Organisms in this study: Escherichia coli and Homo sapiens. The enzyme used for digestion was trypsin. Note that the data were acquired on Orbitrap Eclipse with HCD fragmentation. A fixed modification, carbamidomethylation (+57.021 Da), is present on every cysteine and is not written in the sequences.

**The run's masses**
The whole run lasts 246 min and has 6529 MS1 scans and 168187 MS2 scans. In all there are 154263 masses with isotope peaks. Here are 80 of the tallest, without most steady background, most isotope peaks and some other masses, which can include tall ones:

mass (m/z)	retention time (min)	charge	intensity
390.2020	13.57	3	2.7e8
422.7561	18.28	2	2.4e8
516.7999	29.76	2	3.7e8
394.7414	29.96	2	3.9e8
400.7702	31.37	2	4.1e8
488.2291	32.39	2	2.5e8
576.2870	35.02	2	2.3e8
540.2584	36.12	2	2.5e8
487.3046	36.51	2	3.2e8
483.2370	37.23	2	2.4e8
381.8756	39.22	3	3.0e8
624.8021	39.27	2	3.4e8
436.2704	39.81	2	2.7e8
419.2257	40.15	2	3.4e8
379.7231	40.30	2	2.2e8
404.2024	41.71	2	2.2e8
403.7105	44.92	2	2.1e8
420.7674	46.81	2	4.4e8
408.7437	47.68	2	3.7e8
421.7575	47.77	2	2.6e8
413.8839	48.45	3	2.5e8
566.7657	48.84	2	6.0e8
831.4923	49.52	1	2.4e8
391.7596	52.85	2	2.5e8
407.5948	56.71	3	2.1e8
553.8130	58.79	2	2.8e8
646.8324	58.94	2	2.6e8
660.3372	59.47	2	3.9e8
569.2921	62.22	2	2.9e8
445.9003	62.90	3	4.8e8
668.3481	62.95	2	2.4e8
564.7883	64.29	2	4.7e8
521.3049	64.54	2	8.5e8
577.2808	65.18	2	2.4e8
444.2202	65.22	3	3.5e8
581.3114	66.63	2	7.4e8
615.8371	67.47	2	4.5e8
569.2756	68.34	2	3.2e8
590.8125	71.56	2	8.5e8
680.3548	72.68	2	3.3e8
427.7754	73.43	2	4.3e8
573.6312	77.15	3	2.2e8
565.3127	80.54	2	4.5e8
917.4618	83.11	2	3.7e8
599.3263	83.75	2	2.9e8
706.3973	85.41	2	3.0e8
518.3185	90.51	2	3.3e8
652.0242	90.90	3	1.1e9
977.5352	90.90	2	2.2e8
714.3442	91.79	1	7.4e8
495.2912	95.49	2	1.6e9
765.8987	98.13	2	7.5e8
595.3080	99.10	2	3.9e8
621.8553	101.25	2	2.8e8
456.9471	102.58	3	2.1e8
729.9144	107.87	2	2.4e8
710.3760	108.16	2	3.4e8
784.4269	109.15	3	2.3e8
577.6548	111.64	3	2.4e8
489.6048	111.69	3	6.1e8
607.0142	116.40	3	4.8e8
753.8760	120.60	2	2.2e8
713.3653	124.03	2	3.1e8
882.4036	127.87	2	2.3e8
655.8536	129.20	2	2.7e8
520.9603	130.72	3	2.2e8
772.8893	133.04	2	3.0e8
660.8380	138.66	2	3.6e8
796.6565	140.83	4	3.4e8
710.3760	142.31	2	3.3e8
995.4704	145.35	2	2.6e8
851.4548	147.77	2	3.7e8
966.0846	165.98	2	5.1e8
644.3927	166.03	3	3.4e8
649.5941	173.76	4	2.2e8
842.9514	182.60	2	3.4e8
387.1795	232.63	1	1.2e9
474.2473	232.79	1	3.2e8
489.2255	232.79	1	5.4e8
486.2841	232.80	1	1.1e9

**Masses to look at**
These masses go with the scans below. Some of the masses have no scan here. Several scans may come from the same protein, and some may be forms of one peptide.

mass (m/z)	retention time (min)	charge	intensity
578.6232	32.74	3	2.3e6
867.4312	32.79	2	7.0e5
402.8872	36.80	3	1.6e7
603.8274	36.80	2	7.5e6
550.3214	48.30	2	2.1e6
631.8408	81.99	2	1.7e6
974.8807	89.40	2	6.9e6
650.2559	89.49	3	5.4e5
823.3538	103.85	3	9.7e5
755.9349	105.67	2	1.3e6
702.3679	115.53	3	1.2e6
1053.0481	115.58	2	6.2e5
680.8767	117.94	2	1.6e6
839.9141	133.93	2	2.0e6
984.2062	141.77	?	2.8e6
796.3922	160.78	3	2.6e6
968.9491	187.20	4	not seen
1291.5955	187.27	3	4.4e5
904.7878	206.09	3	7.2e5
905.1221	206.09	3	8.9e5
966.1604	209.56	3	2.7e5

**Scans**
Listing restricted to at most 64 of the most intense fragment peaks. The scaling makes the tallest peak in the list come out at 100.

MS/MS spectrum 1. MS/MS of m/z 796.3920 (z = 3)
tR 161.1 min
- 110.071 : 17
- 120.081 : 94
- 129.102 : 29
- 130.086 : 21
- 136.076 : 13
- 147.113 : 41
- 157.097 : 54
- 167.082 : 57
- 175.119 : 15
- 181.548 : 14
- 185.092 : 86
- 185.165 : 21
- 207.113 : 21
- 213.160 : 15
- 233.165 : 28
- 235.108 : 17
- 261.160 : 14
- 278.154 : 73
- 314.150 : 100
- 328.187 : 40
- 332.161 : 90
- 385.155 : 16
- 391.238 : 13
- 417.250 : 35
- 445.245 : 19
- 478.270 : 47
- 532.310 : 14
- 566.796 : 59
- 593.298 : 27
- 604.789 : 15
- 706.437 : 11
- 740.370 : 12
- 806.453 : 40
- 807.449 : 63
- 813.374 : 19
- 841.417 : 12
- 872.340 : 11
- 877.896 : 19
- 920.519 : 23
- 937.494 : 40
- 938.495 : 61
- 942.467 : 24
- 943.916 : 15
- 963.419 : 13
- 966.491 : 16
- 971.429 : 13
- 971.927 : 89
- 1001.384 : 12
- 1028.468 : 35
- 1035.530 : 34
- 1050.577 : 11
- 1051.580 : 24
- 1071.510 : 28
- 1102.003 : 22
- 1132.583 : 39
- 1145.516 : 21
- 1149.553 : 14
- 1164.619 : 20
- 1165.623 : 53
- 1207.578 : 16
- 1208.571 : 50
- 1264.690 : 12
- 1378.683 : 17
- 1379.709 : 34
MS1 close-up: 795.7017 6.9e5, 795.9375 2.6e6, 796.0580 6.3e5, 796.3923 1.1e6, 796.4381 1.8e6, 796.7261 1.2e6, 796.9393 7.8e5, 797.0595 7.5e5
Peptide call: ALYEGYATVTDAPPECFLTLR (prob. 60%)
From: Dipeptidyl peptidase 3 (DPP3, Q9NY33), if the peptide is right
Fragment ions: 175.119 [y1], 1035.530 [y8], 1132.583 [y9], 566.796 [y9(2+)], 1149.553 [y20-H2O(2+)], 120.081 [imm(F)], 136.076 [imm(Y)]
Another precursor seems to contribute: VLDVNLMGTFNVIR/2 at m/z 795.94, with 213.160 [b2], 328.187 [b3], 806.453 [y7], 937.494 [y8], 1050.577 [y9], 1164.619 [y10]

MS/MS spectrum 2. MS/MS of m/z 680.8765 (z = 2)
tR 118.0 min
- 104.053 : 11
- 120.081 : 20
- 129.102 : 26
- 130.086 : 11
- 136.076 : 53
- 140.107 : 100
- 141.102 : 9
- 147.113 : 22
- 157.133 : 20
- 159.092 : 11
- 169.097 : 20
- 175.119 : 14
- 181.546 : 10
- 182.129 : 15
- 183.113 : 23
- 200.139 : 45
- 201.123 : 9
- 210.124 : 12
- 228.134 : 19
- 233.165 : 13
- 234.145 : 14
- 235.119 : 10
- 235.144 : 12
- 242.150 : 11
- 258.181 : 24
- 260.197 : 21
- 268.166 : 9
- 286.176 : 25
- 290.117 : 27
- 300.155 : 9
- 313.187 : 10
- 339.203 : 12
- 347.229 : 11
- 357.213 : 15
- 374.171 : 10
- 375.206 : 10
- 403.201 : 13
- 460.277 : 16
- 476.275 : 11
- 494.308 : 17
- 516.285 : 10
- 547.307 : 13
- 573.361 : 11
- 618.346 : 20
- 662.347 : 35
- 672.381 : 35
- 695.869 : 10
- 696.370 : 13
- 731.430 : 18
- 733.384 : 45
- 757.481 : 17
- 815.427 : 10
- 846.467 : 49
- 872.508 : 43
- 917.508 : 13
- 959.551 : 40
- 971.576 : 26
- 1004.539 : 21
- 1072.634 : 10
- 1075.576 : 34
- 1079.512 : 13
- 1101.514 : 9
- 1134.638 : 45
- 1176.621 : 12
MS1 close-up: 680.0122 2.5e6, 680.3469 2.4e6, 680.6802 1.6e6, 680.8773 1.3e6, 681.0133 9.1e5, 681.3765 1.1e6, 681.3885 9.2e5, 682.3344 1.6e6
Peptide call: K[Propionyl]TASWLAAELSK (prob. 90%)
From: ATP-dependent RNA helicase DDX19A (DDX19A, Q9NUU7) (or a close relative)
Fragment ions: 147.113 [y1], 234.145 [y2], 347.229 [y3], 476.275 [y4], 547.307 [y5], 618.346 [y6], 731.430 [y7], 917.508 [y8], 1004.539 [y9], 1075.576 [y10], 1176.621 [y11], 286.176 [b2], 357.213 [b3], 129.102 [y1-H2O], 130.086 [y1-NH3], 268.166 [b2-H2O], 339.203 [b3-H2O], 157.133 [a1], 258.181 [a2], 159.092 [imm(W)]

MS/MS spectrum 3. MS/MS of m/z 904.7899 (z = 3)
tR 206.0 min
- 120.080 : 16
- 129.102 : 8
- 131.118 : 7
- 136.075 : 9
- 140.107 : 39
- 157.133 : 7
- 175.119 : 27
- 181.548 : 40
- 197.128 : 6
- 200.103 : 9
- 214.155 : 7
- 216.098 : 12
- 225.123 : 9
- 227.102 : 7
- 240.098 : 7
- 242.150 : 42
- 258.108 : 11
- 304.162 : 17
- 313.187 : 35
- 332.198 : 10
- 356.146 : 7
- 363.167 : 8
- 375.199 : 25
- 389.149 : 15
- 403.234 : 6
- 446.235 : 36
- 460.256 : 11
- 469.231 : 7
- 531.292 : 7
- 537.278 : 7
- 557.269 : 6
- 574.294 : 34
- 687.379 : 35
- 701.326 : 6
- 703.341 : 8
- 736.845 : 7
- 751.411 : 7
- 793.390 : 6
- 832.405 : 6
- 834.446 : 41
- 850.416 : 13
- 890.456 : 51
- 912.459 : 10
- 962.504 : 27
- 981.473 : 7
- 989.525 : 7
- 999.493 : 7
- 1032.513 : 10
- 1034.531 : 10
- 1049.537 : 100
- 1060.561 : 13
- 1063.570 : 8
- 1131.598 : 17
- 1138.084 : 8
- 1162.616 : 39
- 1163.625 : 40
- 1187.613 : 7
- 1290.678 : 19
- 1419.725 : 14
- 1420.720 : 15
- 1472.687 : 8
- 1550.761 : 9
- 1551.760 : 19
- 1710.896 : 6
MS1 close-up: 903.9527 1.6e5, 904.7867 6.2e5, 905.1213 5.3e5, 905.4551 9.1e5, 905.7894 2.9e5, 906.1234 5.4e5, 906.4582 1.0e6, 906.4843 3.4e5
Peptide call: IQASTMAFK[Propionyl]QMEQISQFLQAAER (prob. 90%)
From: Transgelin-2 (TAGLN2, P37802)
Fragment ions: 175.119 [y1], 304.162 [y2], 375.199 [y3], 446.235 [y4], 574.294 [y5], 687.379 [y6], 834.446 [y7], 962.504 [y8], 1049.537 [y9], 1162.616 [y10], 1290.678 [y11], 1419.725 [y12], 242.150 [b2], 313.187 [b3], 703.341 [b7], 850.416 [b8], 1034.531 [b9], 832.405 [b14(2+)], 557.269 [y5-NH3], 1032.513 [y9-NH3], 225.123 [b2-NH3], 214.155 [a2], 200.103 [int(QA)], 216.098 [int(SQ)], 240.098 [int(EQ-H2O)], 258.108 [int(EQ)], 332.198 [int(FK[Propionyl])], 363.167 [int(SQF)], 389.149 [int(QME)], 403.234 [int(AFK[Propionyl])], 460.256 [int(FK[Propionyl]Q)], 531.292 [int(AFK[Propionyl]Q)], 120.080 [imm(F)], 1163.625 [y10+i], 1420.720 [y12+i]

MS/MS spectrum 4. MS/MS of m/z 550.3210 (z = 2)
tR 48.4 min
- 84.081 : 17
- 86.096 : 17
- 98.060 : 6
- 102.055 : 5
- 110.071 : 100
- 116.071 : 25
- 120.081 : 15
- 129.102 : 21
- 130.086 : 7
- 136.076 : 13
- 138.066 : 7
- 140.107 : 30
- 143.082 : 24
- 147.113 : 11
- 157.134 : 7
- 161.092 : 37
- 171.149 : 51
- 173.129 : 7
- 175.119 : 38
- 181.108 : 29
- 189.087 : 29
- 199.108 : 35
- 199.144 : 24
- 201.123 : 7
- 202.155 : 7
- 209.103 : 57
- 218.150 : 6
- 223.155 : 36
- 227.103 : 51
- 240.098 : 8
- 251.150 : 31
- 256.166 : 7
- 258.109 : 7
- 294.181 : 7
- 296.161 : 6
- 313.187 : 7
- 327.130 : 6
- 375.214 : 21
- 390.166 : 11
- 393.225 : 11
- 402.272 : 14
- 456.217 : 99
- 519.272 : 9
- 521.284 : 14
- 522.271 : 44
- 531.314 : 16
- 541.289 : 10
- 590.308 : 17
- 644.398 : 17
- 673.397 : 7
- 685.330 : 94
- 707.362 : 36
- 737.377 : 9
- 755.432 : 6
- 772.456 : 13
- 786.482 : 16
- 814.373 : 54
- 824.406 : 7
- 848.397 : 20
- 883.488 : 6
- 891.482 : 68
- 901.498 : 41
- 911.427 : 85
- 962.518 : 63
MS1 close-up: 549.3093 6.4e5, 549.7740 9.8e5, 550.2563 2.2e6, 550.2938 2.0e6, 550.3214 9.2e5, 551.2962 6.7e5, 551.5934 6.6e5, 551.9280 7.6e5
Peptide call: VVEQLEK[Propionyl]AK (prob. 40%)
From: Dipeptidyl peptidase 3 (DPP3, Q9NY33), if the peptide is right
Fragment ions: 147.113 [y1], 218.150 [y2], 402.272 [y3], 531.314 [y4], 644.398 [y5], 772.456 [y6], 901.498 [y7], 199.144 [b2], 129.102 [y1-H2O], 130.086 [y1-NH3], 201.123 [y2-NH3], 755.432 [y6-NH3], 883.488 [y7-H2O], 171.149 [a2], 84.081 [imm(K-NH3)], 86.096 [imm(L/I)], 102.055 [imm(E)]

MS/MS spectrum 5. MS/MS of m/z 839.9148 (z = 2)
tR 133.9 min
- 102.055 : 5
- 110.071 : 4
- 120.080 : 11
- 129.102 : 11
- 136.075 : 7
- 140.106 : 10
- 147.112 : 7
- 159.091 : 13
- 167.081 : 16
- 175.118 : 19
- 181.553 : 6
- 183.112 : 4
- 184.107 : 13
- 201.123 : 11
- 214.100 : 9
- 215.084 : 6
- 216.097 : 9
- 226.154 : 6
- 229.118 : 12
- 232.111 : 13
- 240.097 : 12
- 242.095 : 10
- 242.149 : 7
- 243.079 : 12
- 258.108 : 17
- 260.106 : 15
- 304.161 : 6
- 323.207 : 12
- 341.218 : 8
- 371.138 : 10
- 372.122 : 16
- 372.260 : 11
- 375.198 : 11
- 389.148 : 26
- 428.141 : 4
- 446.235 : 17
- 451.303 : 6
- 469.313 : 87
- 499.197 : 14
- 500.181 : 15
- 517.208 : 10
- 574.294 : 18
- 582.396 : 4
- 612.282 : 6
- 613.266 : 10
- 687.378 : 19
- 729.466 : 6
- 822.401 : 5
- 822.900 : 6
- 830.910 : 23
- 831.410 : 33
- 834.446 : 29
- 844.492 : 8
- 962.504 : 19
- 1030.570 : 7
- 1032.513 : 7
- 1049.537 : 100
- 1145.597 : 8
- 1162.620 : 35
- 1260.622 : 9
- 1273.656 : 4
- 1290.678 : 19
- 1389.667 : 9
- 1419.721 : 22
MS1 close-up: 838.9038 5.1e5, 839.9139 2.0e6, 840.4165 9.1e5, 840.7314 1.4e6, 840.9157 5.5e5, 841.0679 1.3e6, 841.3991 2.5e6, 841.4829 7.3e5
Compared with scan 3, this peptide measures about 1033.53 Da lighter. The peaks in common include scan 3's y5, y6, y7, y8, y9, y10, y11 and y12.
Peptide call: QMEQISQFLQAAER (prob. 99%)
From: Transgelin-2 (TAGLN2, P37802)
Fragment ions: 175.118 [y1], 304.161 [y2], 375.198 [y3], 446.235 [y4], 574.294 [y5], 687.378 [y6], 834.446 [y7], 962.504 [y8], 1049.537 [y9], 1162.620 [y10], 1290.678 [y11], 1419.721 [y12], 260.106 [b2], 389.148 [b3], 517.208 [b4], 1032.513 [y9-NH3], 1145.597 [y10-NH3], 1273.656 [y11-NH3], 242.095 [b2-H2O], 243.079 [b2-NH3], 371.138 [b3-H2O], 372.122 [b3-NH3], 499.197 [b4-H2O], 500.181 [b4-NH3], 612.282 [b5-H2O], 613.266 [b5-NH3], 232.111 [a2], 830.910 [parent-H2O(2+)], 183.112 [int(IS-H2O)], 201.123 [int(IS)], 216.097 [int(SQ)], 240.097 [int(EQ-H2O)], 242.149 [int(QI)], 258.108 [int(EQ)], 102.055 [imm(E)], 120.080 [imm(F)], 831.410 [parent-H2O(2+)+i]

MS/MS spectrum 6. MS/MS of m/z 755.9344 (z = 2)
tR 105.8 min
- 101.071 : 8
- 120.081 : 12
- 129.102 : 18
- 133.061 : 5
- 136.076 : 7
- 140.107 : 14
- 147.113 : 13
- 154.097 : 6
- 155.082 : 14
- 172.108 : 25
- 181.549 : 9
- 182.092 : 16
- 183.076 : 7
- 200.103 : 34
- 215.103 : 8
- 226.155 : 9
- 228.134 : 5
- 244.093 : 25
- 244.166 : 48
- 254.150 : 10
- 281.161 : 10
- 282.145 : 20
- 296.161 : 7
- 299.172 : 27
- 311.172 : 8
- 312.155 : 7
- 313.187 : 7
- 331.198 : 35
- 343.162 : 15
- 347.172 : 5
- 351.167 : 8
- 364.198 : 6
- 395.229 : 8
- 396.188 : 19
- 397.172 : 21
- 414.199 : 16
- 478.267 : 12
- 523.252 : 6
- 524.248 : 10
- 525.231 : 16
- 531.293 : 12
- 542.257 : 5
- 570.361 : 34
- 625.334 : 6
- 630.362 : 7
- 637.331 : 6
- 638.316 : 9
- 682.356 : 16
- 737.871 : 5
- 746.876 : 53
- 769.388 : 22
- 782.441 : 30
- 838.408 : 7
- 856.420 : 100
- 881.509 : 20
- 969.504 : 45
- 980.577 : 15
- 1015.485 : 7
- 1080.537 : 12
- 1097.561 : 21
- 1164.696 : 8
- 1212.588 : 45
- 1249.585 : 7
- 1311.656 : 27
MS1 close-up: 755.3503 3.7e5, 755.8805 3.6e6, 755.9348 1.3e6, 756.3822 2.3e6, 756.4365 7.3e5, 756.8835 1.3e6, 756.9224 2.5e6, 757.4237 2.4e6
Peptide call: FAQK[Propionyl]VVPDPNVIK (prob. 40%)
From: ATP-dependent RNA helicase DDX19A (DDX19A, Q9NUU7) (or a close relative), if the peptide is right
Fragment ions: 147.113 [y1], 570.361 [y5], 782.441 [y7], 881.509 [y8], 980.577 [y9], 1164.696 [y10], 347.172 [b3], 531.293 [b4], 630.362 [b5], 129.102 [y1-H2O], 101.071 [imm(Q)], 120.081 [imm(F)]

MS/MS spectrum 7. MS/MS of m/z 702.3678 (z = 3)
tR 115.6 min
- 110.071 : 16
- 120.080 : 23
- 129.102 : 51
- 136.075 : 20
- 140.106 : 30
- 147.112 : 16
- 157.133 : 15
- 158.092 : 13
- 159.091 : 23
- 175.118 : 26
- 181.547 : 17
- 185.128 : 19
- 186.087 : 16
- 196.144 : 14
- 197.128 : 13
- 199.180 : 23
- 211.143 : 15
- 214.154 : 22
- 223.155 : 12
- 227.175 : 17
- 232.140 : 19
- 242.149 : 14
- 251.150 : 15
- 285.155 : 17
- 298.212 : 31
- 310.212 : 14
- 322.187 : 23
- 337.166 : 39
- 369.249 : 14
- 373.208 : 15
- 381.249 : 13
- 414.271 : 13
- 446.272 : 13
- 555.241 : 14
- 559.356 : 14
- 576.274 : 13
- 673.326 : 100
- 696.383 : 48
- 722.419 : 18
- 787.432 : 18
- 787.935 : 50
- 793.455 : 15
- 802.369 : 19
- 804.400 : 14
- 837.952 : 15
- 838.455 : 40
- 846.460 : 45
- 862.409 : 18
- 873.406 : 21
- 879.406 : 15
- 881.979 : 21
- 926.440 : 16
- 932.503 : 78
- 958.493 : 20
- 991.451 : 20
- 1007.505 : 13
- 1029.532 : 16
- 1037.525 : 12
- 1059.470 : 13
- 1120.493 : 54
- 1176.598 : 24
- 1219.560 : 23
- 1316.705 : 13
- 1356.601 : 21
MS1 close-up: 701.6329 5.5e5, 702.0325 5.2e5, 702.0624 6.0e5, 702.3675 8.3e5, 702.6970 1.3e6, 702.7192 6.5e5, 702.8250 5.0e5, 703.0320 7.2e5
Peptide call: ALLAPLVAPEAGEAEPGSQER (prob. 99%)
From: Kinesin light chain 2 (KLC2, Q9H0B6)
Fragment ions: 175.118 [y1], 576.274 [y5], 673.326 [y6], 337.166 [y6(2+)], 802.369 [y7], 873.406 [y8], 1059.470 [y10], 1356.601 [y13], 185.128 [b2], 298.212 [b3], 369.249 [b4], 158.092 [y1-NH3], 157.133 [a2], 310.212 [int(PLV)], 381.249 [int(APLV)], 555.241 [int(PEAGEA)]

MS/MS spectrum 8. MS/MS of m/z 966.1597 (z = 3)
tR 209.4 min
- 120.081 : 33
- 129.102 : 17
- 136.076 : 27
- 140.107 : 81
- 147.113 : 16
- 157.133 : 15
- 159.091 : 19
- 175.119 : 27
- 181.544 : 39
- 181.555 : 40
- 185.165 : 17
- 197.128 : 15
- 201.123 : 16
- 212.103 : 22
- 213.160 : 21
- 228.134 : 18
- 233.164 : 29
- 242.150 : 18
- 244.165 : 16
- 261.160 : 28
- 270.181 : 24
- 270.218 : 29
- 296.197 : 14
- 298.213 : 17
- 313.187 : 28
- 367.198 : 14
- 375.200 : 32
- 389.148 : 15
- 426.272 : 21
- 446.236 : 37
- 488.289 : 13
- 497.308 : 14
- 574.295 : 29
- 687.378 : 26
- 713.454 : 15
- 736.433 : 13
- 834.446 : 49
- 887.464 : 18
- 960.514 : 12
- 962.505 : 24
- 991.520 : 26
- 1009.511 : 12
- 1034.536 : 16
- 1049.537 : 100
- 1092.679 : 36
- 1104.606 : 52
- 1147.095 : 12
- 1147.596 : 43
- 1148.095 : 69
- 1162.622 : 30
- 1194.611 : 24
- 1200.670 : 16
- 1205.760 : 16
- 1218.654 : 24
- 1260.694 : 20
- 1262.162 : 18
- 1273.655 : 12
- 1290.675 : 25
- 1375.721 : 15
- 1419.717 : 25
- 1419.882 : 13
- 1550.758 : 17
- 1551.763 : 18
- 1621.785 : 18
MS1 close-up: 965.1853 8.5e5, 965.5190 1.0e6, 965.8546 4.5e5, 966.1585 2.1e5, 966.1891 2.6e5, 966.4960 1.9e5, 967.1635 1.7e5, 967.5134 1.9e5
Against scan 3, the neutral mass is about 184.11 Da heavier. The peaks in common include scan 3's y5, y6, y7, y8, y9, y10, y11 and y12. Moved by the same mass: that scan's b3 to 497.308 (b4 here), b7 to 887.464 (b8 here), b8 to 1034.536 (b9 here), b9 to 1218.654 (b10 here).
Peptide call: K[Propionyl]IQASTMAFK[Propionyl]QMEQISQFLQAAER (prob. 80%) / [Propionyl]-KIQASTMAFK[Propionyl]QMEQISQFLQAAER (prob. 5%)
The site of the modification is ambiguous.
From: Transgelin-2 (TAGLN2, P37802)
Fragment ions for the first candidate: 175.119 [y1], 375.200 [y3], 446.236 [y4], 574.295 [y5], 687.378 [y6], 834.446 [y7], 962.505 [y8], 1049.537 [y9], 1162.622 [y10], 1290.675 [y11], 1419.717 [y12], 1550.758 [y13], 298.213 [b2], 426.272 [b3], 497.308 [b4], 887.464 [b8], 1034.536 [b9], 1218.654 [b10], 1273.655 [y11-NH3], 157.133 [a1], 270.218 [a2], 313.187 [int(IQA)], 389.148 [int(QME)], 120.081 [imm(F)], 1551.763 [y13+i]

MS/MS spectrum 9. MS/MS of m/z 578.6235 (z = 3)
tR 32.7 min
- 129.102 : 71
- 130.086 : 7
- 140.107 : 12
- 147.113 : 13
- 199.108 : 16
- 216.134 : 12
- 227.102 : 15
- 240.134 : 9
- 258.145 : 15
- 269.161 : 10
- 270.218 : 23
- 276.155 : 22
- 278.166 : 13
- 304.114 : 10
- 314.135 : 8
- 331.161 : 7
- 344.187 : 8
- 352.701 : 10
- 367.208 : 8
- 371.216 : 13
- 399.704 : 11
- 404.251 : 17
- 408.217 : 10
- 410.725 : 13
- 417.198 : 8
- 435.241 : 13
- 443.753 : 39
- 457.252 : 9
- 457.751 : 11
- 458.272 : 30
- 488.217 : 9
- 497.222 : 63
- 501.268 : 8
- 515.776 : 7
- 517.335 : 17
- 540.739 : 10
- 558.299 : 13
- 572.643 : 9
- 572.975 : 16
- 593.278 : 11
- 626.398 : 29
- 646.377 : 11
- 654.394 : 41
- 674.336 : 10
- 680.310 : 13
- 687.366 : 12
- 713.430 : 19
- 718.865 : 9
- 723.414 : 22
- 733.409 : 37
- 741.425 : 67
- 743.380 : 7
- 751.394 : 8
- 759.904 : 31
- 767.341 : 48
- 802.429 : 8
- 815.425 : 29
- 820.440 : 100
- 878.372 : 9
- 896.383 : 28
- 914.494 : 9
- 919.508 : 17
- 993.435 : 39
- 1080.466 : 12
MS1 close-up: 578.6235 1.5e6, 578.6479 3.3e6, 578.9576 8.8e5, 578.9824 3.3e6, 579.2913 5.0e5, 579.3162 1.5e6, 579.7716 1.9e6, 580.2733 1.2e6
Peptide call: SRLTPVSPESSSTEEK (prob. 99%)
From: Sequestosome-1 (SQSTM1, Q13501)
Fragment ions: 147.113 [y1], 276.155 [y2], 593.278 [y5], 680.310 [y6], 767.341 [y7], 896.383 [y8], 993.435 [y9], 497.222 [y9(2+)], 1080.466 [y10], 540.739 [y10(2+)], 458.272 [b4], 278.166 [b5(2+)], 654.394 [b6], 741.425 [b7], 371.216 [b7(2+)], 129.102 [y1-H2O], 130.086 [y1-NH3], 258.145 [y2-H2O], 878.372 [y8-H2O], 488.217 [y9-H2O(2+)], 269.161 [b5-H2O(2+)], 723.414 [b7-H2O], 626.398 [a6], 713.430 [a7], 304.114 [int(ESS)], 314.135 [int(SPE)]

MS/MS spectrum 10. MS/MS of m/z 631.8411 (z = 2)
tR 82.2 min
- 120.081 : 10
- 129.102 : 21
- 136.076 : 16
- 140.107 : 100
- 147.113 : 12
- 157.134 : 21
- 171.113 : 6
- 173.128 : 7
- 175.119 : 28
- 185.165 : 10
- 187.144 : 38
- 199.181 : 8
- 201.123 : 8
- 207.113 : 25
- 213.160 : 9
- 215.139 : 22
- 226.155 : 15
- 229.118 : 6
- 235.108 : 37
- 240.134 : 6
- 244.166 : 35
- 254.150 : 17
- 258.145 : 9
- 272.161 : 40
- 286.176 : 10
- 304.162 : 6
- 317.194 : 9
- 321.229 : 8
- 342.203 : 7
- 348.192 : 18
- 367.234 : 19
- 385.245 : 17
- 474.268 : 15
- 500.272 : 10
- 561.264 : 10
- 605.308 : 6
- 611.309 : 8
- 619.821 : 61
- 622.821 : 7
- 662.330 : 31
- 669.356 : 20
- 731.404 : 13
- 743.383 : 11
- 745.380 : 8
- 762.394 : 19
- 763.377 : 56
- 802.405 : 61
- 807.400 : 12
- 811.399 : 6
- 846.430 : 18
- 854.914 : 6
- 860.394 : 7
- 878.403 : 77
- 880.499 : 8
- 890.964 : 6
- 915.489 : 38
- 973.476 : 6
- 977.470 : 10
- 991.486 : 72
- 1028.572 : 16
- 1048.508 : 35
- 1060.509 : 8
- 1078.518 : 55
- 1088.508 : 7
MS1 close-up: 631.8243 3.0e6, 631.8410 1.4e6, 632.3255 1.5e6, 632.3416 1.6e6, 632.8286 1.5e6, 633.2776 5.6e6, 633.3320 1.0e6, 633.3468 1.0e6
Peptide call: AYLLGK[Propionyl]EDAAR (prob. 90%)
From: Sequestosome-1 (SQSTM1, Q13501)
Fragment ions: 175.119 [y1], 317.194 [y3], 561.264 [y5], 745.380 [y6], 802.405 [y7], 915.489 [y8], 1028.572 [y9], 235.108 [b2], 348.192 [b3], 207.113 [a2], 136.076 [imm(Y)]

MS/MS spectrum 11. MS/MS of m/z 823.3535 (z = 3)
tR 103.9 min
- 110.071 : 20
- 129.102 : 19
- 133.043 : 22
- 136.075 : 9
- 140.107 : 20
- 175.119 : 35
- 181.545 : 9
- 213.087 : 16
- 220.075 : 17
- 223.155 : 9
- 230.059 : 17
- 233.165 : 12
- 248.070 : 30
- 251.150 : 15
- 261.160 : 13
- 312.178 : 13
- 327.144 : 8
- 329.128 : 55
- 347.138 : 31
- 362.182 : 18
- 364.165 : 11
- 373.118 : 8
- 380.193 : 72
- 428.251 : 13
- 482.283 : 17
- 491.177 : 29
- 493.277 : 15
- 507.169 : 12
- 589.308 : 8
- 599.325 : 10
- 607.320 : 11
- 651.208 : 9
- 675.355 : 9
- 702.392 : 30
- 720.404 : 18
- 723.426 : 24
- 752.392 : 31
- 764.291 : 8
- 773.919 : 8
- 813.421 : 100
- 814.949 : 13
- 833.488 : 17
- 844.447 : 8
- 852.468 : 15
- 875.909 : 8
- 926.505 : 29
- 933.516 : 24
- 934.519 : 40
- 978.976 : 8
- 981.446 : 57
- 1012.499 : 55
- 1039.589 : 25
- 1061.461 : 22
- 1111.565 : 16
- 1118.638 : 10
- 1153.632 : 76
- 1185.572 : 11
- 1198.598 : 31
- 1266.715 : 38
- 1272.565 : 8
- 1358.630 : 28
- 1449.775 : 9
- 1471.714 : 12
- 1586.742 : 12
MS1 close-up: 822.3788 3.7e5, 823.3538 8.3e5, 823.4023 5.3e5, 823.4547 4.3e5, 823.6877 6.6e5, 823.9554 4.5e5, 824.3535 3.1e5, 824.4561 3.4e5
Peptide call: CSVCPDYDLCSVCEGK[Propionyl]GLHR (prob. 90%)
From: Sequestosome-1 (SQSTM1, Q13501)
Fragment ions: 175.119 [y1], 312.178 [y2], 482.283 [y4], 723.426 [y6], 852.468 [y7], 1012.499 [y8], 1111.565 [y9], 1198.598 [y10], 1358.630 [y11], 1471.714 [y12], 1586.742 [y13], 981.446 [y16(2+)], 1061.461 [y17(2+)], 248.070 [b2], 347.138 [b3], 507.169 [b4], 230.059 [b2-H2O], 329.128 [b3-H2O], 133.043 [a1], 220.075 [a2], 373.118 [int(CPD)], 491.177 [int(PDYD)], 764.291 [int(PDYDLC)], 110.071 [imm(H)], 136.075 [imm(Y)]

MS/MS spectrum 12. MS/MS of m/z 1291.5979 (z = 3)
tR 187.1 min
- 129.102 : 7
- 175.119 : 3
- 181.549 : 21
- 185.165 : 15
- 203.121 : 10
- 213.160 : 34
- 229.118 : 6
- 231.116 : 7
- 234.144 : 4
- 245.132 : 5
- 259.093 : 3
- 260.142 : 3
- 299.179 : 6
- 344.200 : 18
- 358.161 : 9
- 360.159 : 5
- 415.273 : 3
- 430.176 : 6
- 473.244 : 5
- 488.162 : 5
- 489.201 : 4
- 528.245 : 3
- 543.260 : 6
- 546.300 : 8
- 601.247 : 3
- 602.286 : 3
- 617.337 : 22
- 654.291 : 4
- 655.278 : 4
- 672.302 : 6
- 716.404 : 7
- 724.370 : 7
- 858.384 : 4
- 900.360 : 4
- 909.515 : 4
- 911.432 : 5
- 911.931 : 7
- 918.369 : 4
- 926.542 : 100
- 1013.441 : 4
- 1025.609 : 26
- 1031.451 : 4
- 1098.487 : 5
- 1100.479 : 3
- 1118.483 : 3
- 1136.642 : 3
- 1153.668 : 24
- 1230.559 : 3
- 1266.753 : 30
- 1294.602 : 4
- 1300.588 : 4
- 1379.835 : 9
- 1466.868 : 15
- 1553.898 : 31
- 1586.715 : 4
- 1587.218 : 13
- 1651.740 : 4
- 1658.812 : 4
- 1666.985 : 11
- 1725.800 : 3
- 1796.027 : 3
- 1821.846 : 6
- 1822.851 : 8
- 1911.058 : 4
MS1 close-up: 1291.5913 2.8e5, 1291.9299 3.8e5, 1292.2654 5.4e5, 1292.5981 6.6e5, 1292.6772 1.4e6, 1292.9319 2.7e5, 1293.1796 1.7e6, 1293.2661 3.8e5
Peptide call: VLMVEEPSMNLEWLYGCPPPYHTFEEPVYMKS (prob. 90%)
From: Cytochrome c oxidase subunit 1 (MT-CO1, P00395)
Fragment ions: 234.144 [y2], 528.245 [y4], 724.370 [y6], 1230.559 [y10], 1821.846 [y15], 911.432 [y15(2+)], 1586.715 [y26(2+)], 213.160 [b2], 344.200 [b3], 185.165 [a2], 911.931 [y15(2+)+i], 1587.218 [y26(2+)+i], 1822.851 [y15+i]

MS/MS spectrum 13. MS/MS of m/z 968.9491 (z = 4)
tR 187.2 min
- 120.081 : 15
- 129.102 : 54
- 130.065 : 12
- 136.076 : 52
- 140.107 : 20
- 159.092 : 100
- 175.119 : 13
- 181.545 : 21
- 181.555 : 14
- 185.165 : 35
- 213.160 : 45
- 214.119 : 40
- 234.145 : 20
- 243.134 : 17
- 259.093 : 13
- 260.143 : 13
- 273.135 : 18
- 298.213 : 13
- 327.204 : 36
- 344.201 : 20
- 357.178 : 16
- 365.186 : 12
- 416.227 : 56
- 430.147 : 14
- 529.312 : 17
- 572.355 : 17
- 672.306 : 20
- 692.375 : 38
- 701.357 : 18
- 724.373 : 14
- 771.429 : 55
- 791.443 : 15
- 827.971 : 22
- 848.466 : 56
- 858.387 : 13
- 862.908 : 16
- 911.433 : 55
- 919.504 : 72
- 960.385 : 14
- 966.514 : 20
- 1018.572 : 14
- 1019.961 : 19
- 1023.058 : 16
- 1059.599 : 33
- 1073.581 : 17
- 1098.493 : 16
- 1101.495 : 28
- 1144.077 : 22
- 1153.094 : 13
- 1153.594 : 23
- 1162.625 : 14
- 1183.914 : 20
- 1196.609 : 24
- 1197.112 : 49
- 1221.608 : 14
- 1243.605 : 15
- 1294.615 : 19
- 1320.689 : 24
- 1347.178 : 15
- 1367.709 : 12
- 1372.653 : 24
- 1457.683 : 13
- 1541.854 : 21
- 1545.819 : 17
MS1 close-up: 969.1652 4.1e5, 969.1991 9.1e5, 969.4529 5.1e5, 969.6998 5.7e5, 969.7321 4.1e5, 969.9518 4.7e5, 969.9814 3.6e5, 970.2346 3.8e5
The same neutral mass as scan 12, at another charge and at about the same time. The peaks in common include that scan's b2, b3, y2, y6 and y15(2+).
Peptide call: VLMVEEPSMNLEWLYGCPPPYHTFEEPVYMKS (prob. 90%)
From: Cytochrome c oxidase subunit 1 (MT-CO1, P00395)
Fragment ions: 234.145 [y2], 365.186 [y3], 724.373 [y6], 862.908 [y14(2+)], 911.433 [y15(2+)], 1019.961 [y17(2+)], 1101.495 [y18(2+)], 213.160 [b2], 344.201 [b3], 701.357 [b6], 1243.605 [b11], 1372.653 [b12], 185.165 [a2], 357.178 [int(NLE)], 672.306 [int(PSMNLE)], 120.081 [imm(F)], 136.076 [imm(Y)], 159.092 [imm(W)]

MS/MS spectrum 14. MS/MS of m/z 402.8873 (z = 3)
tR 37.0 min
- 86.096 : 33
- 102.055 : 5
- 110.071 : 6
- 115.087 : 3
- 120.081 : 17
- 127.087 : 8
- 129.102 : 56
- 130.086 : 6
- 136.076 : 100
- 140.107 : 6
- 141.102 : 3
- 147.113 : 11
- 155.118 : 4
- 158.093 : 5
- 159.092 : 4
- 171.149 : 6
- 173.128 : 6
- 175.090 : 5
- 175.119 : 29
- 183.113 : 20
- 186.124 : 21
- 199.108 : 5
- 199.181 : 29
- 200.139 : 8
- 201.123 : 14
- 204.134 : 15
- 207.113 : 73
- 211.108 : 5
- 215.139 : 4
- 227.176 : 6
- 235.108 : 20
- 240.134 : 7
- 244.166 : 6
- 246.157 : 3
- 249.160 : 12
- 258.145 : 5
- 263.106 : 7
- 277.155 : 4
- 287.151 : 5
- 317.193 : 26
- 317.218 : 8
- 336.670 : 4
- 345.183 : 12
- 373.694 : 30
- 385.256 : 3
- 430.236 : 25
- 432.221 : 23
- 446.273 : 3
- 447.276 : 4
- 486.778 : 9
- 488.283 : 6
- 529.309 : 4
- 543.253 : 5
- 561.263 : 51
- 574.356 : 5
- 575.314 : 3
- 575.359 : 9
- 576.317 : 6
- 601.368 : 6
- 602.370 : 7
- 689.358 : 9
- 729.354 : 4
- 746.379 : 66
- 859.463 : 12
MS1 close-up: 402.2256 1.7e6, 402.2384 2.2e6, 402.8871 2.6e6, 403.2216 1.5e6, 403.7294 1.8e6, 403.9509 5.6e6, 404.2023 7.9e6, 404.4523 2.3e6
Compared with scan 10, the neutral mass is about 56.03 Da lighter. Recurring here: that scan's b2, y1, y3 and y5. Shifted by that mass: that scan's y6 to 689.358, y7 to 746.379, y8 to 859.463.
Peptide call: AYLLGKEDAAR (prob. 99%)
From: Sequestosome-1 (SQSTM1, Q13501)
Fragment ions: 175.119 [y1], 246.157 [y2], 317.193 [y3], 432.221 [y4], 561.263 [y5], 689.358 [y6], 345.183 [y6(2+)], 746.379 [y7], 373.694 [y7(2+)], 859.463 [y8], 430.236 [y8(2+)], 486.778 [y9(2+)], 235.108 [b2], 158.093 [y1-NH3], 543.253 [y5-H2O], 336.670 [y6-NH3(2+)], 729.354 [y7-NH3], 207.113 [a2], 186.124 [int(GK)], 199.181 [int(LL-CO)], 227.176 [int(LL)], 240.134 [int(KE-H2O)], 249.160 [int(YL-CO)], 258.145 [int(KE)], 277.155 [int(YL)], 86.096 [imm(L/I)], 102.055 [imm(E)], 136.076 [imm(Y)]

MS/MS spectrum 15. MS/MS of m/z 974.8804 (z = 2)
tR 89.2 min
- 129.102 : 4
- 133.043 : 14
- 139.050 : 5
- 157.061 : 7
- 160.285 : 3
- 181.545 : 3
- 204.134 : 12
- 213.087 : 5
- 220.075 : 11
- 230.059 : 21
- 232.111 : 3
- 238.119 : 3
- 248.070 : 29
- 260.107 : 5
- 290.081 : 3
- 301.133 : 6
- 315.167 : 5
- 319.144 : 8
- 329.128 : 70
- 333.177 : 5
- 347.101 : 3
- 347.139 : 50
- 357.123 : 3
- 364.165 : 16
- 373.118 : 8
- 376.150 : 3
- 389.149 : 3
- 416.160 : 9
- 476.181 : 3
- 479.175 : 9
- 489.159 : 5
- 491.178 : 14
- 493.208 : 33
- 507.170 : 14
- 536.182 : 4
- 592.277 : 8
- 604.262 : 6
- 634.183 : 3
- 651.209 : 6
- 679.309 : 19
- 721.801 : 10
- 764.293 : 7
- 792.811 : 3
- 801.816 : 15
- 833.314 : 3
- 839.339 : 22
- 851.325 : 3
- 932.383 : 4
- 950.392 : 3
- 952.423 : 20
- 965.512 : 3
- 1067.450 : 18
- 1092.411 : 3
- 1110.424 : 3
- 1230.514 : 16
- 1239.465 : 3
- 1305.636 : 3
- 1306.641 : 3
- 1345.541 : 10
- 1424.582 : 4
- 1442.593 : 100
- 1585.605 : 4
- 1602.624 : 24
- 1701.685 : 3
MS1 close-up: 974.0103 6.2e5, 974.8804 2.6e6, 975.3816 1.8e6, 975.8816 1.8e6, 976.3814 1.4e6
Relative to scan 11, the neutral mass is about 519.29 Da lighter. The peaks in common include that scan's b2, b3 and b4. Moved by the same mass: that scan's y6 to 204.134 (y2 here), y7 to 333.177 (y3 here), y8 to 493.208 (y4 here), y9 to 592.277 (y5 here), y10 to 679.309 (y6 here).
Peptide call: CSVCPDYDLCSVCEGK (prob. 99%)
From: Sequestosome-1 (SQSTM1, Q13501)
Fragment ions: 204.134 [y2], 333.177 [y3], 493.208 [y4], 592.277 [y5], 679.309 [y6], 839.339 [y7], 952.423 [y8], 1067.450 [y9], 1230.514 [y10], 1345.541 [y11], 1442.593 [y12], 721.801 [y12(2+)], 1602.624 [y13], 801.816 [y13(2+)], 1701.685 [y14], 248.070 [b2], 347.139 [b3], 507.170 [b4], 1110.424 [b9], 129.102 [y1-H2O], 315.167 [y3-H2O], 476.181 [y4-NH3], 1424.582 [y12-H2O], 1585.605 [y13-NH3], 792.811 [y13-H2O(2+)], 230.059 [b2-H2O], 329.128 [b3-H2O], 489.159 [b4-H2O], 1092.411 [b9-H2O], 133.043 [a1], 220.075 [a2], 319.144 [a3], 479.175 [a4], 213.087 [int(PD)], 232.111 [int(VC-CO)], 260.107 [int(VC)], 290.081 [int(CE)], 347.101 [int(CEG)], 373.118 [int(CPD)], 376.150 [int(PDY)], 389.149 [int(DLC)], 491.178 [int(PDYD)], 536.182 [int(CPDY)], 604.262 [int(PDYDL)], 764.293 [int(PDYDLC)]

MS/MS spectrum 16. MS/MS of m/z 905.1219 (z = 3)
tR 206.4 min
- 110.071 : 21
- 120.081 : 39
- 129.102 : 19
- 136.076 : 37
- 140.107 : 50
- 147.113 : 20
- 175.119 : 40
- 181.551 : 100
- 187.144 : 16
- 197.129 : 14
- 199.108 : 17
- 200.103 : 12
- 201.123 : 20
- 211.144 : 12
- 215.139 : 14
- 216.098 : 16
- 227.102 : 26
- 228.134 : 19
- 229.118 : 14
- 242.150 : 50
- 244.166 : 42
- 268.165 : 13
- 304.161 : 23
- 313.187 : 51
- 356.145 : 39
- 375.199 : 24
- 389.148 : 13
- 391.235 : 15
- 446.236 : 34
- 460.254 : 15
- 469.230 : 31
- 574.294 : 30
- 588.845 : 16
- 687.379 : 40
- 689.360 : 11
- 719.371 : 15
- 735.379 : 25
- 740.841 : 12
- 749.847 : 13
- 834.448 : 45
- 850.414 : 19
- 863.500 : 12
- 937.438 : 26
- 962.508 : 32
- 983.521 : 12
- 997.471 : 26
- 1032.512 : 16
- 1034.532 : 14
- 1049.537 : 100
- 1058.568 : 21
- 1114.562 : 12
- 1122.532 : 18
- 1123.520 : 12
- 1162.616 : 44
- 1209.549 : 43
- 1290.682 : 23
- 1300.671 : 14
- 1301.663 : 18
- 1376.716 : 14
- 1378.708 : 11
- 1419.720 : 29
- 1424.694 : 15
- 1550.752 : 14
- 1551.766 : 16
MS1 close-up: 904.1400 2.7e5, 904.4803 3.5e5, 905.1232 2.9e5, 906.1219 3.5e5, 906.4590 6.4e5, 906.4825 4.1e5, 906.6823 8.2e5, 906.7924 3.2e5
Peptide call: IQASTMAFK[Propionyl]QMEQISQFLQAAER as its M+1 isotope (prob. 90%)
From: Transgelin-2 (TAGLN2, P37802)
Fragment ions: 175.119 [y1], 304.161 [y2], 375.199 [y3], 446.236 [y4], 574.294 [y5], 687.379 [y6], 834.448 [y7], 962.508 [y8], 1049.537 [y9], 1162.616 [y10], 1290.682 [y11], 1419.720 [y12], 242.150 [b2], 313.187 [b3], 850.414 [b8], 1034.532 [b9], 1032.512 [y9-NH3], 200.103 [int(QA)], 201.123 [int(IS)], 216.098 [int(SQ)], 389.148 [int(QME)], 460.254 [int(FK[Propionyl]Q)], 120.081 [imm(F)]

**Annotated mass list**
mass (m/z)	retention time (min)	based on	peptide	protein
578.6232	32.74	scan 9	SRLTPVSPESSSTEEK	SQSTM1
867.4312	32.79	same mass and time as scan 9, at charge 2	SRLTPVSPESSSTEEK	SQSTM1
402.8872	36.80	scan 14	AYLLGKEDAAR	SQSTM1
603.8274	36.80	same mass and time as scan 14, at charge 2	AYLLGKEDAAR	SQSTM1
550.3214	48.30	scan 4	VVEQLEK[Propionyl]AK (only a guess)	DPP3, if the peptide is right
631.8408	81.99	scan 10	AYLLGK[Propionyl]EDAAR	SQSTM1
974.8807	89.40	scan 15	CSVCPDYDLCSVCEGK	SQSTM1
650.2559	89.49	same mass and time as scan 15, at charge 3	CSVCPDYDLCSVCEGK	SQSTM1
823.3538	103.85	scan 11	CSVCPDYDLCSVCEGK[Propionyl]GLHR	SQSTM1
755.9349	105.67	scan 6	FAQK[Propionyl]VVPDPNVIK (only a guess)	DDX19A (or a close relative), if the peptide is right
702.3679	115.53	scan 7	ALLAPLVAPEAGEAEPGSQER	KLC2
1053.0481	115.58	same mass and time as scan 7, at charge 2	ALLAPLVAPEAGEAEPGSQER	KLC2
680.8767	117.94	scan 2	K[Propionyl]TASWLAAELSK	DDX19A (or a close relative)
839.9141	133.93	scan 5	QMEQISQFLQAAER	TAGLN2
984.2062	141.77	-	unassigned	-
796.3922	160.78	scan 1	ALYEGYATVTDAPPECFLTLR (uncertain)	DPP3, if the peptide is right
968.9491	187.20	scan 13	VLMVEEPSMNLEWLYGCPPPYHTFEEPVYMKS	MT-CO1
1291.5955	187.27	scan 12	VLMVEEPSMNLEWLYGCPPPYHTFEEPVYMKS	MT-CO1
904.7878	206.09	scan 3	IQASTMAFK[Propionyl]QMEQISQFLQAAER	TAGLN2
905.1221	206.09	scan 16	IQASTMAFK[Propionyl]QMEQISQFLQAAER as its M+1 isotope	TAGLN2
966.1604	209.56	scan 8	K[Propionyl]IQASTMAFK[Propionyl]QMEQISQFLQAAER (site uncertain)	TAGLN2

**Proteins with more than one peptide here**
- Scans 3, 5, 8 and 16: 3 peptides of Transgelin-2 (TAGLN2, P37802). These scans cover residues 79-102 of its 199 residues.
- Scans 9, 10, 11, 14 and 15: 4 peptides of Sequestosome-1 (SQSTM1, Q13501). These scans cover residues 8-18, 142-161 and 266-281 of its 440 residues.